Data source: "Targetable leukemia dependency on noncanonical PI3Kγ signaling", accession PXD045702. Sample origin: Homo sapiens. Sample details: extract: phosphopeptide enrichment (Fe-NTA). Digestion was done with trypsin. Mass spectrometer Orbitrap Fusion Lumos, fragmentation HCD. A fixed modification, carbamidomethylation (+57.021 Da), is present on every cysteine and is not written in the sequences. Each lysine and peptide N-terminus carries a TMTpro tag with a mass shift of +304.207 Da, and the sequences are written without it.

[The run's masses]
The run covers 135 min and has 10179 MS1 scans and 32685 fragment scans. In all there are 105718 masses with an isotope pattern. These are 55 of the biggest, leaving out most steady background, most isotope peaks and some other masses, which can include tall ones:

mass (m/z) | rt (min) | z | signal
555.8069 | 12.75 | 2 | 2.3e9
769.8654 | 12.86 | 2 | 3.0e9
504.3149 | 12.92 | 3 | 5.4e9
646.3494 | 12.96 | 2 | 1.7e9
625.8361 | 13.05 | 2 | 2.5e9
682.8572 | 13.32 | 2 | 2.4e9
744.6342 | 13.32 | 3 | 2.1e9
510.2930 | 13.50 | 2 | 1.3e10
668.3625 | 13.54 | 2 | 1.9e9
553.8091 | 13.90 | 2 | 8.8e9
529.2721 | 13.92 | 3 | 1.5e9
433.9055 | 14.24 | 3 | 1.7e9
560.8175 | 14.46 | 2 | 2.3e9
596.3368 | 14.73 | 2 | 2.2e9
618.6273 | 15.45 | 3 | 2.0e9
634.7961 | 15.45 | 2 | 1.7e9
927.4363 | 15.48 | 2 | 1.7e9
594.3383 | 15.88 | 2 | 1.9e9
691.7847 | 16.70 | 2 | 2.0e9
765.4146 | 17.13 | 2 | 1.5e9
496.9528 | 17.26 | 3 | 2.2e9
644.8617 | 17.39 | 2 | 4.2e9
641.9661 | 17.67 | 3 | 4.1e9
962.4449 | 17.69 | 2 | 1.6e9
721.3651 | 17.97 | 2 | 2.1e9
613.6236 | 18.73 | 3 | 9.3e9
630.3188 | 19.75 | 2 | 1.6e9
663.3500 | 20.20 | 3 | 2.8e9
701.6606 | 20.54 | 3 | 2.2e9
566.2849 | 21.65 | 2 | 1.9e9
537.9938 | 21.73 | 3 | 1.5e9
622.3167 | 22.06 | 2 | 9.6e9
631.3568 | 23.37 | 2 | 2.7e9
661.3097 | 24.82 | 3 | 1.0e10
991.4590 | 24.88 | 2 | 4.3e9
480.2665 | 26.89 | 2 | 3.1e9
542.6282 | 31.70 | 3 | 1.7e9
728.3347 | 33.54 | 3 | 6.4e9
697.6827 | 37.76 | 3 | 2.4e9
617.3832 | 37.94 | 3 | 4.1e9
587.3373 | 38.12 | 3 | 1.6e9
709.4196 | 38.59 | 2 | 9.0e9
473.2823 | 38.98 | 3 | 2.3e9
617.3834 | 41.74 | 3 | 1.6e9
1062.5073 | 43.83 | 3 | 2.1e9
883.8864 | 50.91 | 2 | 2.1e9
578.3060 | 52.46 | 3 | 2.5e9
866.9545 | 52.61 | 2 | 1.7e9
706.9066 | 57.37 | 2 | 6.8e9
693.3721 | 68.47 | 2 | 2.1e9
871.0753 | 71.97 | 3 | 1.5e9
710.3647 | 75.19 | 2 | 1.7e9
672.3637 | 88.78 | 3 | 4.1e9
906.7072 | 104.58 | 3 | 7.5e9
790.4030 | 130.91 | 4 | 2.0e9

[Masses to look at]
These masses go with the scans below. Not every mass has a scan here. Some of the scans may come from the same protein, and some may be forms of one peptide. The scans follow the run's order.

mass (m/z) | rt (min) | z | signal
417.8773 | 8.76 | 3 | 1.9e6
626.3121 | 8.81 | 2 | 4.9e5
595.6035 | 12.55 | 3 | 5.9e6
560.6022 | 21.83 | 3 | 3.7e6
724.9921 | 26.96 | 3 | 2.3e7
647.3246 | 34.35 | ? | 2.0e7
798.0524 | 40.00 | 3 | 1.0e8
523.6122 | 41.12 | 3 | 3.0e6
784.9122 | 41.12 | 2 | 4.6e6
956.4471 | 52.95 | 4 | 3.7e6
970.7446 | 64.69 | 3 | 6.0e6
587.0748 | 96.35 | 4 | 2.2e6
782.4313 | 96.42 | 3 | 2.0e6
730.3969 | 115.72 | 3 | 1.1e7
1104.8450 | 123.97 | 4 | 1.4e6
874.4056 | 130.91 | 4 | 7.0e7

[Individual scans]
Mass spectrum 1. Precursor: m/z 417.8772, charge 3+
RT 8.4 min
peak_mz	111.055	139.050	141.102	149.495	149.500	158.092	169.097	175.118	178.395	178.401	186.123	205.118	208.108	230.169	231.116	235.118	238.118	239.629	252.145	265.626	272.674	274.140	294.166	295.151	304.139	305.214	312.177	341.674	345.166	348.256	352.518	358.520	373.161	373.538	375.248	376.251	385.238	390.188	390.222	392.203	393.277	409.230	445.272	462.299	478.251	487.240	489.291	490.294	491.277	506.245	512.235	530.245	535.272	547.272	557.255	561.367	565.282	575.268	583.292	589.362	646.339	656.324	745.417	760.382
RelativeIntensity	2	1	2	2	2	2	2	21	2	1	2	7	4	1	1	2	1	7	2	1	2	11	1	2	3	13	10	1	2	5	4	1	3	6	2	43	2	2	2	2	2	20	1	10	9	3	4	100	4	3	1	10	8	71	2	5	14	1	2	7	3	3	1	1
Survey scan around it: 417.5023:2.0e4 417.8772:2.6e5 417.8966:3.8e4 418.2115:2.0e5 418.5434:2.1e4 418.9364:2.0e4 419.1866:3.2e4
Fragment ions: 158.092 [y1-NH3]; 175.118 [y1]; 205.118 [y3^2]; 235.118 [PH internal]; 239.629 [y4-H3PO4^2]; 294.166 [y2-H2O]; 295.151 [y2-NH3]; 305.214 [tag ion]; 312.177 [y2]; 348.256 [a1]; 376.251 [b1]; 392.203 [y3-NH3]; 409.230 [y3]; 462.299 [a2]; 478.251 [y4-H3PO4]; 490.294 [b2]; 530.245 [b7-H2O^2]; 561.367 [a3]; 565.282 [y5-H3PO4]; 589.362 [b3]; 745.417 [b5-H3PO4]
Sequence: ANVSS[Phospho]PHR (99%)
Protein: Proteasome inhibitor PI31 subunit (PSMF1, Q92530)

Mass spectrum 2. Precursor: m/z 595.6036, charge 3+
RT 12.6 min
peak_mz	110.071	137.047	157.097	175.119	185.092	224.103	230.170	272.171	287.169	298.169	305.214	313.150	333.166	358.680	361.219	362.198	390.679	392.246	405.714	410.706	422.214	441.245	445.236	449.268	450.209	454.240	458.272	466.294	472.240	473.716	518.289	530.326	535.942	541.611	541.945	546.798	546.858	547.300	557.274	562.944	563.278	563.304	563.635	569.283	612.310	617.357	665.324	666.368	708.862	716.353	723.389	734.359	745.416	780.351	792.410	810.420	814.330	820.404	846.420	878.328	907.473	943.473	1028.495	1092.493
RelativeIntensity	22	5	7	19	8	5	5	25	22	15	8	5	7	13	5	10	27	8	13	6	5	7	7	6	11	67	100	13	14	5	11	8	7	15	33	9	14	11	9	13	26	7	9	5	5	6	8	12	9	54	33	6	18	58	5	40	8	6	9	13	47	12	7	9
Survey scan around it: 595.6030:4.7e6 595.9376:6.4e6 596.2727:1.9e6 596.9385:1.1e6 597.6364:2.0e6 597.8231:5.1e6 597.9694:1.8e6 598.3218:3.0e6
Fragment ions: 110.071 [H immonium]; 157.097 [PS-CO internal]; 175.119 [y1]; 185.092 [PS internal]; 298.169 [y5^2]; 305.214 [tag ion]; 313.150 [PSGA internal]; 361.219 [y3]; 362.198 [y7^2]; 392.246 [b1]; 405.714 [y8^2]; 441.245 [y4-NH3]; 445.236 [y9-H2O^2]; 449.268 [b2]; 450.209 [PSGAH internal]; 454.240 [y9^2]; 458.272 [y4]; 518.289 [b3-H3PO4]; 562.944 [prec-H3PO4^3]; 563.278 [prec-H3PO4^3 13C]; 665.324 [b4-H3PO4]; 666.368 [y6]; 723.389 [y7]; 780.351 [b5-H3PO4]; 792.410 [y8-H2O]; 810.420 [y8]; 814.330 [b5-CH4SO]; 878.328 [b5]; 907.473 [y9]; 1092.493 [b9-H3PO4]
Sequence: SGS[Phospho]M[Oxidation]DPSGAHPSVR (98%)
Protein: KH domain-containing, RNA-binding, signal transduction-associated protein 1 (KHDRBS1, Q07666)

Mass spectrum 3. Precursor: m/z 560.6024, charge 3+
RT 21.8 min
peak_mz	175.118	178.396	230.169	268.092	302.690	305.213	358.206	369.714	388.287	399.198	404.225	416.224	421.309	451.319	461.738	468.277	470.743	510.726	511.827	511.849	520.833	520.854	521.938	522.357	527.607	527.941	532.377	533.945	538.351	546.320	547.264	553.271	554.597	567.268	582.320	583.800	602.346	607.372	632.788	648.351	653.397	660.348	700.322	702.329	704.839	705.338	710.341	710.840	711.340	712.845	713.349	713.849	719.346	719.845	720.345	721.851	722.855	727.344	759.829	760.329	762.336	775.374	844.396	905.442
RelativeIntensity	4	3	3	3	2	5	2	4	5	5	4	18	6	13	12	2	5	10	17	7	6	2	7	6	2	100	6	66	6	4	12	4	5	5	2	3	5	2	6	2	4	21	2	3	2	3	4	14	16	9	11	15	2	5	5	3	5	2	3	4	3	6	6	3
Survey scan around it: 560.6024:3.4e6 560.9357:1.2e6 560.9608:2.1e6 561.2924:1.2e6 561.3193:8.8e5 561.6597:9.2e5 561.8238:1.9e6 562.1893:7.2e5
Fragment ions: 175.118 [y1]; 305.213 [tag ion]; 369.714 [b3^2]; 399.198 [y4-NH3]; 404.225 [b4-H3PO4^2]; 416.224 [y4]; 461.738 [b5-H3PO4^2]; 468.277 [b1]; 510.726 [b5^2]; 527.941 [prec-H3PO4^3]; 547.264 [y5]; 554.597 [prec-H2O^3]; 567.268 [b6^2]; 582.320 [b2]; 583.800 [b7-H3PO4^2]; 632.788 [b7^2]; 660.348 [y6]; 775.374 [y7]; 844.396 [y8-H3PO4]
Sequence: YNRS[Phospho]DIMPSGR (99%)
Protein: Pumilio homolog 2 (PUM2, Q8TB72)

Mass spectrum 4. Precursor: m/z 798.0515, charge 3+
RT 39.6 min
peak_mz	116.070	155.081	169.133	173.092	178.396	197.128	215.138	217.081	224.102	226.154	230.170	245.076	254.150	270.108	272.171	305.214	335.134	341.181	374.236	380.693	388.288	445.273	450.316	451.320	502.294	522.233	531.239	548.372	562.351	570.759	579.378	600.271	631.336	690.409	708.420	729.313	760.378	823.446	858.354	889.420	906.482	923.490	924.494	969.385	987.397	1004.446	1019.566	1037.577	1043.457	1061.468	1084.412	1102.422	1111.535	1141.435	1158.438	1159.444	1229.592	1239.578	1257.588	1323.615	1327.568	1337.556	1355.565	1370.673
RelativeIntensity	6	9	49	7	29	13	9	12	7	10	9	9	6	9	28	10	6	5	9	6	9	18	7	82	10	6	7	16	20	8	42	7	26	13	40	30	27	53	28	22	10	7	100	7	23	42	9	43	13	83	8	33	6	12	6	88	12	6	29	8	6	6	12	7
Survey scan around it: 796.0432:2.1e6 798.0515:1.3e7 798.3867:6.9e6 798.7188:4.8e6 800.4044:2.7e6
Fragment ions: 155.081 [GP internal]; 169.133 [PV-CO internal]; 197.128 [PV internal]; 215.138 [LT internal]; 217.081 [TD internal]; 245.076 [ED internal]; 254.150 [GPV internal]; 270.108 [DGP internal]; 305.214 [tag ion]; 445.273 [b2-H3PO4]; 451.320 [y1]; 502.294 [b3-H3PO4]; 562.351 [y2-NH3]; 579.378 [y2]; 600.271 [b3]; 631.336 [b4-H3PO4]; 690.409 [y3-H2O]; 708.420 [y3]; 729.313 [b4]; 760.378 [b5-H3PO4]; 823.446 [y4]; 858.354 [b5]; 889.420 [b6-H3PO4]; 906.482 [y5-H2O]; 924.494 [y5]; 969.385 [b6-H2O]; 987.397 [b6]; 1004.446 [b7-H3PO4]; 1019.566 [y6-H2O]; 1037.577 [y6]; 1061.468 [b8-H3PO4]; 1084.412 [b7-H2O]; 1102.422 [b7]; 1141.435 [b8-H2O]; 1159.444 [b8]; 1257.588 [b10-H3PO4]; 1327.568 [a10]; 1337.556 [b10-H2O]; 1355.565 [b10]; 1370.673 [b11-H3PO4]
Sequence: S[Phospho]AGEEEDGPVLTDEQK (99%)
Protein: ADP-ribosylation factor-like protein 6-interacting protein 4 (ARL6IP4, Q66PJ3)

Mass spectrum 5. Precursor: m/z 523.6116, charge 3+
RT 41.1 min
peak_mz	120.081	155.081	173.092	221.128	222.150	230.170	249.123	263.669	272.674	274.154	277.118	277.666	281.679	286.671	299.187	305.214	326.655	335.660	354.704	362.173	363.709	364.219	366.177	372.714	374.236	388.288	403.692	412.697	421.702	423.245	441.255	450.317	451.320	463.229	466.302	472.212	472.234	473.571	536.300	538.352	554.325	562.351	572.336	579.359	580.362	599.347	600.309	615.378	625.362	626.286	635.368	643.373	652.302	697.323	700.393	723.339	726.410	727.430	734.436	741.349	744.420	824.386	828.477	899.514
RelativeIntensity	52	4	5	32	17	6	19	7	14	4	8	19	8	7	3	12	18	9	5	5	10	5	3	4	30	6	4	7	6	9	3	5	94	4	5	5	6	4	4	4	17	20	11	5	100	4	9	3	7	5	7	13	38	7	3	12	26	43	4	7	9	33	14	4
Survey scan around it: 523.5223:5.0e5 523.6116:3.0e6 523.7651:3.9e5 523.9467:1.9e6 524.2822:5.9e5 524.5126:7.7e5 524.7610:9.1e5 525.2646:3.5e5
Fragment ions: 120.081 [F immonium]; 155.081 [TA-H2O internal]; 173.092 [TA internal]; 221.128 [TF-CO internal]; 249.123 [TF internal]; 277.118 [FE internal]; 281.679 [y2-H2O^2]; 305.214 [tag ion]; 364.219 [y3^2]; 441.255 [y5-H2O^2]; 451.320 [y1]; 472.212 [b1]; 562.351 [y2-H2O]; 572.336 [b3-H3PO4]; 580.362 [y2]; 643.373 [b4-H3PO4]; 652.302 [b3-H2O]; 723.339 [b4-H2O]; 727.430 [y3]; 741.349 [b4]; 744.420 [b5-H3PO4]; 824.386 [b5-H2O]; 828.477 [y4]; 899.514 [y5]
Sequence: S[Phospho]PTATFEK (99%)
Protein: Vasculin-like protein 1 (GPBP1L1, Q9HC44)

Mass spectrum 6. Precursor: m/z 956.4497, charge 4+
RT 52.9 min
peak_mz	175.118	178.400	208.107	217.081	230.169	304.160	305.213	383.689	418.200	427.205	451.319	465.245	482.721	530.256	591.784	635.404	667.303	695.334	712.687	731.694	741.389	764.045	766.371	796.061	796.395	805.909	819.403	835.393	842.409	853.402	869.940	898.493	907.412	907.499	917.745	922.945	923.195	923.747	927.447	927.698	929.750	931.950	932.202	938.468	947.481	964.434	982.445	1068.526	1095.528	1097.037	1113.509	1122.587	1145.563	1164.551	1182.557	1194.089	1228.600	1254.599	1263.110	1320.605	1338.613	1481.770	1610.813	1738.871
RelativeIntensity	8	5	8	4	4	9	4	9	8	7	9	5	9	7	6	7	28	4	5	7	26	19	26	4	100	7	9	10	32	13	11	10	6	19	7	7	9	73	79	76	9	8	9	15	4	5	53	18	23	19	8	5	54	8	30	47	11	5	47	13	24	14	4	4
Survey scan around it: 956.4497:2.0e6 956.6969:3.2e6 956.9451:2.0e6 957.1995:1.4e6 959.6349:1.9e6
Fragment ions: 175.118 [y1]; 217.081 [SE internal]; 304.160 [y2]; 305.213 [tag ion]; 465.245 [b1]; 530.256 [y4]; 667.303 [b3]; 712.687 [y14^3]; 731.694 [y15^3]; 741.389 [y9^2]; 764.045 [y16^3]; 766.371 [b4]; 796.395 [y17^3]; 805.909 [y10^2]; 835.393 [b5-H2O]; 853.402 [b5]; 869.940 [y11^2]; 931.950 [prec-H3PO4^4]; 932.202 [prec-H3PO4^4 13C]; 938.468 [y12^2]; 964.434 [b6-H2O]; 982.445 [b6]; 1068.526 [y14^2]; 1095.528 [b7]; 1097.037 [y15^2]; 1122.587 [y6]; 1145.563 [y16^2]; 1164.551 [b8-H2O]; 1182.557 [b8]; 1194.089 [y17^2]; 1228.600 [y18-H3PO4^2]; 1338.613 [b10-H3PO4]; 1481.770 [y9]; 1610.813 [y10]; 1738.871 [y11]
Sequence: CSDVSELSSS[Phospho]PPGPYHQEPYVCKPEER (95%)
Protein: 5'-AMP-activated protein kinase subunit beta-1 (PRKAB1, Q9Y478)

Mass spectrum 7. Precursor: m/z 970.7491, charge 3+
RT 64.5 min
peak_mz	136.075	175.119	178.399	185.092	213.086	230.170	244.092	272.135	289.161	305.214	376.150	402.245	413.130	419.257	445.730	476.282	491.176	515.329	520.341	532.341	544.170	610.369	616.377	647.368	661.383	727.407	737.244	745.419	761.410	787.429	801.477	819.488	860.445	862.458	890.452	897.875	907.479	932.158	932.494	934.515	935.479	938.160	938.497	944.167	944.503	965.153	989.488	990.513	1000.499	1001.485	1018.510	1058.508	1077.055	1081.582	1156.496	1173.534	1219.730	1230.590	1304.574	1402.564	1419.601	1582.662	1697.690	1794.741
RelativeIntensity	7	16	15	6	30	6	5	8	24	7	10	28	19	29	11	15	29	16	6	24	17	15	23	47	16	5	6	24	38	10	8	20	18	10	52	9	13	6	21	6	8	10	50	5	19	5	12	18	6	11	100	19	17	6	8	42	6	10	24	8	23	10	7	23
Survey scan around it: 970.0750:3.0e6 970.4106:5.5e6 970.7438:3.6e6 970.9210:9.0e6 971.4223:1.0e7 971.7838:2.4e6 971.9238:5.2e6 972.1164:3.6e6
Fragment ions: 136.075 [Y immonium]; 175.119 [y1]; 185.092 [PD-CO internal]; 213.086 [PD internal]; 244.092 [NE internal]; 272.135 [y2-NH3]; 289.161 [y2]; 305.214 [tag ion]; 376.150 [PDY internal]; 402.245 [y3]; 419.257 [b1]; 491.176 [PDYD internal]; 515.329 [y4]; 532.341 [b2]; 616.377 [y5]; 647.368 [b3]; 727.407 [y6-H2O]; 737.244 [PDYDMD internal]; 745.419 [y6]; 761.410 [b4]; 860.445 [y7]; 862.458 [a5]; 890.452 [b5]; 897.875 [y15-H3PO4^2]; 989.488 [y8]; 990.513 [a6]; 1000.499 [b6-H2O]; 1001.485 [b6-NH3]; 1018.510 [b6]; 1058.508 [y9-H3PO4]; 1156.496 [y9]; 1173.534 [y10-H3PO4]; 1230.590 [b8]; 1304.574 [y11-H3PO4]; 1402.564 [y11]; 1419.601 [y12-H3PO4]; 1582.662 [y13-H3PO4]; 1697.690 [y14-H3PO4]; 1794.741 [y15-H3PO4]
Sequence: NLDNEQPDYDMDS[Phospho]EDETLLNR (99%)
Protein: Enhancer of polycomb homolog 2 (EPC2, Q52LR7)

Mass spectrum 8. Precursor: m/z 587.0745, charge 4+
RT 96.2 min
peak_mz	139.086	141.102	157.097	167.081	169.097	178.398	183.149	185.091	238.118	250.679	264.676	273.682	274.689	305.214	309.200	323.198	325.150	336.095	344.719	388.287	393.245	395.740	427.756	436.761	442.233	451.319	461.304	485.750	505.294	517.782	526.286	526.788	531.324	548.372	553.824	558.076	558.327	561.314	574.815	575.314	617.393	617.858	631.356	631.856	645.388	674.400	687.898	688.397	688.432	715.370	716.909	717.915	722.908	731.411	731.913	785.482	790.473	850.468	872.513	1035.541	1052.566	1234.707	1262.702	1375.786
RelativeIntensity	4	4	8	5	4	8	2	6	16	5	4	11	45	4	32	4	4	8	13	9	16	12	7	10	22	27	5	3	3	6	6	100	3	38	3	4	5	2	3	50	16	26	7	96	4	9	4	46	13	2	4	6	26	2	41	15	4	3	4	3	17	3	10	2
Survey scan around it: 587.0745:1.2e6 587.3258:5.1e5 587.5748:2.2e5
Fragment ions: 141.102 [PA-CO internal]; 157.097 [SP-CO internal]; 167.081 [SP-H2O internal]; 169.097 [PA internal]; 185.091 [SP internal]; 274.689 [y2^2]; 305.214 [tag ion]; 309.200 [y3-H3PO4^2]; 336.095 [PAS[Phospho] internal]; 344.719 [y4-H3PO4^2]; 393.245 [y5-H3PO4^2]; 395.740 [b4^2]; 436.761 [y6-H3PO4^2]; 442.233 [y5^2]; 451.319 [y1]; 485.750 [y6^2]; 517.782 [b6-H2O^2]; 526.788 [b6^2]; 548.372 [y2]; 575.314 [b7^2]; 617.393 [y3-H3PO4]; 631.856 [b8^2]; 688.397 [b9^2]; 688.432 [y4-H3PO4]; 715.370 [y3]; 722.908 [b10-H2O^2]; 731.913 [b10^2]; 785.482 [y5-H3PO4]; 790.473 [b4]; 850.468 [b13-H3PO4^2]; 872.513 [y6-H3PO4]; 1035.541 [b6-NH3]; 1052.566 [b6]; 1234.707 [a8]; 1262.702 [b8]; 1375.786 [b9]
Sequence: RTLDFDPLLSPAS[Phospho]PK (99%)
Protein: Akirin-2 (AKIRIN2, Q53H80)

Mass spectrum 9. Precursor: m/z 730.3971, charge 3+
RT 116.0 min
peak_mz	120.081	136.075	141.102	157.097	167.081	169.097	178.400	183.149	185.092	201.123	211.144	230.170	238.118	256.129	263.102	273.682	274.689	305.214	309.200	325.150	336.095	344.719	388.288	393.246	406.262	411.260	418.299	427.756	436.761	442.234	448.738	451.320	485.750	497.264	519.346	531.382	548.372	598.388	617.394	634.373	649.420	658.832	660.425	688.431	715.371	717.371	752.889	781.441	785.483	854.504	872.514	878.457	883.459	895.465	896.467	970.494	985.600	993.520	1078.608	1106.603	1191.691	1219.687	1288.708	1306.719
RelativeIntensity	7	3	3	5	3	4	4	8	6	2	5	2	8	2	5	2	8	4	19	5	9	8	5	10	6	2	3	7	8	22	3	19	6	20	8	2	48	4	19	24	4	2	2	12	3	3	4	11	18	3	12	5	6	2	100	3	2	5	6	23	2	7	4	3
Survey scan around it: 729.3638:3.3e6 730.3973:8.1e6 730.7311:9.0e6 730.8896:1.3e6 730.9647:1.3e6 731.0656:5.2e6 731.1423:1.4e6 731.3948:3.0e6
Against scan 8, this peptide measures about 156.10 Da lighter. Shared peaks include that scan's y1, y2, y2^2, y3, y5^2 and y6^2. Moved by the same mass: scan 8's b4 to 634.373 (b3 here), b6 to 896.467 (b5 here), b8 to 1106.603 (b7 here), b9 to 1219.687 (b8 here).
Fragment ions: 120.081 [F immonium]; 141.102 [PA-CO internal]; 157.097 [SP-CO internal]; 167.081 [SP-H2O internal]; 169.097 [PA internal]; 183.149 [PL-CO internal]; 185.092 [SP internal]; 201.123 [LS internal]; 211.144 [PL internal]; 238.118 [SPA-H2O internal]; 256.129 [SPA internal]; 263.102 [DF internal]; 274.689 [y2^2]; 305.214 [tag ion]; 309.200 [y3-H3PO4^2]; 336.095 [PAS[Phospho] internal]; 344.719 [y4-H3PO4^2]; 393.246 [y5-H3PO4^2]; 406.262 [b1]; 411.260 [PLLS internal]; 436.761 [y6-H3PO4^2]; 442.234 [y5^2]; 451.320 [y1]; 485.750 [y6^2]; 519.346 [b2]; 548.372 [y2]; 617.394 [y3-H3PO4]; 634.373 [b3]; 688.431 [y4-H3PO4]; 715.371 [y3]; 781.441 [b4]; 785.483 [y5-H3PO4]; 872.514 [y6-H3PO4]; 878.457 [b5-H2O]; 883.459 [y5]; 896.467 [b5]; 970.494 [y6]; 985.600 [y7-H3PO4]; 993.520 [b6]; 1078.608 [a7]; 1106.603 [b7]; 1191.691 [a8]; 1219.687 [b8]; 1288.708 [b9-H2O]; 1306.719 [b9]
Sequence: TLDFDPLLSPAS[Phospho]PK (99%)
Protein: Akirin-2 (AKIRIN2, Q53H80)

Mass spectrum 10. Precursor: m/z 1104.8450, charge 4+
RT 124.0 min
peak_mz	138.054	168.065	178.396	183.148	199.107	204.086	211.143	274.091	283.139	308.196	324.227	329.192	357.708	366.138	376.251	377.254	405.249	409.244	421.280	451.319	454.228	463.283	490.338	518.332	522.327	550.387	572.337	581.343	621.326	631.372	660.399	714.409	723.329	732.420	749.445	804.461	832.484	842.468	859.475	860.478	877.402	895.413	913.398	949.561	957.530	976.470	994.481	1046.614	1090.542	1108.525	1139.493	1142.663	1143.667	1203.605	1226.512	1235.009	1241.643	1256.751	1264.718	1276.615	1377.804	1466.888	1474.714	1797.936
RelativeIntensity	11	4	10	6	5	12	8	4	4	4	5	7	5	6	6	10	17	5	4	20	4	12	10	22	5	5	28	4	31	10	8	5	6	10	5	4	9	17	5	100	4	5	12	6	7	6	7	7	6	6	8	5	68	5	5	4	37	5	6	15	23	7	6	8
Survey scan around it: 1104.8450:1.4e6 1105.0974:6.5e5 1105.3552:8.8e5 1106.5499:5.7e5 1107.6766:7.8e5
Fragment ions: 183.148 [PL-CO internal]; 199.107 [PT internal]; 211.143 [PL internal]; 283.139 [GGPA internal]; 308.196 [PPL internal]; 324.227 [PLL internal]; 376.251 [b1]; 405.249 [PPPL internal]; 409.244 [PTPL internal]; 421.280 [PPLL internal]; 451.319 [y1]; 454.228 [PPSAT internal]; 463.283 [b2]; 518.332 [PPPLL internal]; 522.327 [PTPLL internal]; 550.387 [y2]; 572.337 [y9-H3PO4^2]; 621.326 [y9^2]; 631.372 [b4]; 714.409 [b5-H2O]; 732.420 [b5]; 832.484 [a6]; 842.468 [b6-H2O]; 860.478 [b6]; 949.561 [y7-H3PO4]; 957.530 [b7]; 1046.614 [y8-H3PO4]; 1143.667 [y9-H3PO4]; 1241.643 [y9]; 1256.751 [y10-H3PO4]; 1264.718 [b10]; 1377.804 [b11]; 1466.888 [y12-H3PO4]
Sequence: ASPATQPPPLLPPSATGPDATVGGPAPTPLLPPSATAS[Phospho]VK via the M+1 peak (45%); alternatively ASPATQPPPLLPPSATGPDATVGGPAPTPLLPPS[Phospho]ATASVK via the M+1 peak (20%); alternatively ASPATQPPPLLPPSATGPDATVGGPAPTPLLPPSAT[Phospho]ASVK via the M+1 peak (20%)
The peaks do not settle the modification site.
Protein: KH domain-containing, RNA-binding, signal transduction-associated protein 1 (KHDRBS1, Q07666)

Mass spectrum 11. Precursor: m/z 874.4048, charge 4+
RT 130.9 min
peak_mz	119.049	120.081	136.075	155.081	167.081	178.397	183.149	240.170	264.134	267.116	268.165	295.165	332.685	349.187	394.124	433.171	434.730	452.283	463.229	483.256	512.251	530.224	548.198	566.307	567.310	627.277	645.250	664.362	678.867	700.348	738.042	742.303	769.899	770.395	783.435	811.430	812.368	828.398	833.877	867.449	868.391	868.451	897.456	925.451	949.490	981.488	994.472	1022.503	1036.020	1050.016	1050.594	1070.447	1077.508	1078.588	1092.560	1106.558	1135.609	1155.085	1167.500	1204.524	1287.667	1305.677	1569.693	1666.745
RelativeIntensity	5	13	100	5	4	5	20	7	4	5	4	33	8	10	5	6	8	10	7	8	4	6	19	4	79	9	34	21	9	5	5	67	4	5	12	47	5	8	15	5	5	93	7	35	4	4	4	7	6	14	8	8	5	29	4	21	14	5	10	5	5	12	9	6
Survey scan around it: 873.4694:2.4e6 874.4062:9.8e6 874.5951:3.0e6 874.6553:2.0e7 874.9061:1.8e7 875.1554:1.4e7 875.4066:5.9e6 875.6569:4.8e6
Fragment ions: 120.081 [F immonium]; 136.075 [Y immonium]; 155.081 [GP internal]; 268.165 [GPI internal]; 295.165 [y2]; 349.187 [PPGP internal]; 394.124 [YDD internal]; 433.171 [PGYD internal]; 452.283 [b1]; 463.229 [PDHL internal]; 512.251 [PPPGY internal]; 530.224 [PPGYD internal]; 548.198 [PGYDD internal]; 567.310 [b2]; 627.277 [PPPGYD internal]; 645.250 [PPGYDD internal]; 664.362 [b3]; 783.435 [a4]; 811.430 [b4]; 868.451 [b5]; 1050.594 [a7]; 1070.447 [y9]; 1078.588 [b7]; 1135.609 [b8]; 1167.500 [y10]; 1305.677 [b10-H3PO4]
Sequence: FDPFGPIGTS[Phospho]PPGPNPDHLPPPGYDDMYL (80%); alternatively FDPFGPIGT[Phospho]SPPGPNPDHLPPPGYDDMYL (10%)
The peaks do not settle the modification site.
Protein: Proteasome inhibitor PI31 subunit (PSMF1, Q92530)

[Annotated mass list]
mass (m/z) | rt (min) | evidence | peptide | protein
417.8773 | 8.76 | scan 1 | ANVSS[Phospho]PHR | PSMF1
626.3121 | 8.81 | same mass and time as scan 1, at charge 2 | ANVSS[Phospho]PHR | PSMF1
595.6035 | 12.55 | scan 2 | SGS[Phospho]M[Oxidation]DPSGAHPSVR | KHDRBS1
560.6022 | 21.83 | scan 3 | YNRS[Phospho]DIMPSGR | PUM2
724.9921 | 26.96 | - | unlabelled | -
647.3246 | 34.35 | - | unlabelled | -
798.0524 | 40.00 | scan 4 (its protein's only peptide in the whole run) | S[Phospho]AGEEEDGPVLTDEQK | ARL6IP4 (rests on one peptide)
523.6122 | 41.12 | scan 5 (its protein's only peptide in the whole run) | S[Phospho]PTATFEK | GPBP1L1 (rests on one peptide)
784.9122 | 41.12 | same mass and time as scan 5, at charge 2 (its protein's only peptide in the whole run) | S[Phospho]PTATFEK | GPBP1L1 (rests on one peptide)
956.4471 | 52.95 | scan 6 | CSDVSELSSS[Phospho]PPGPYHQEPYVCKPEER | PRKAB1
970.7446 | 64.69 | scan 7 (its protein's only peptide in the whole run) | NLDNEQPDYDMDS[Phospho]EDETLLNR | EPC2 (rests on one peptide)
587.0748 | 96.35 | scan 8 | RTLDFDPLLSPAS[Phospho]PK | AKIRIN2
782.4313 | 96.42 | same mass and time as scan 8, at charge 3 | RTLDFDPLLSPAS[Phospho]PK | AKIRIN2
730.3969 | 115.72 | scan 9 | TLDFDPLLSPAS[Phospho]PK | AKIRIN2
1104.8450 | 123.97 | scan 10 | ASPATQPPPLLPPSATGPDATVGGPAPTPLLPPSATAS[Phospho]VK via the M+1 peak (site uncertain) | KHDRBS1
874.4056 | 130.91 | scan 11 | FDPFGPIGTS[Phospho]PPGPNPDHLPPPGYDDMYL (site uncertain) | PSMF1

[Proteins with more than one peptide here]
- Scans 1 and 11: 2 peptides of Proteasome inhibitor PI31 subunit (PSMF1, Q92530). These scans cover residues 149-156 and 243-271 of its 271 residues.
- Scans 2 and 10: 2 peptides of KH domain-containing, RNA-binding, signal transduction-associated protein 1 (KHDRBS1, Q07666). These scans cover residues 18-31 and 57-96 of its 443 residues.
- Scans 8 and 9: 2 peptides of Akirin-2 (AKIRIN2, Q53H80). These scans cover residues 9-23 of its 203 residues.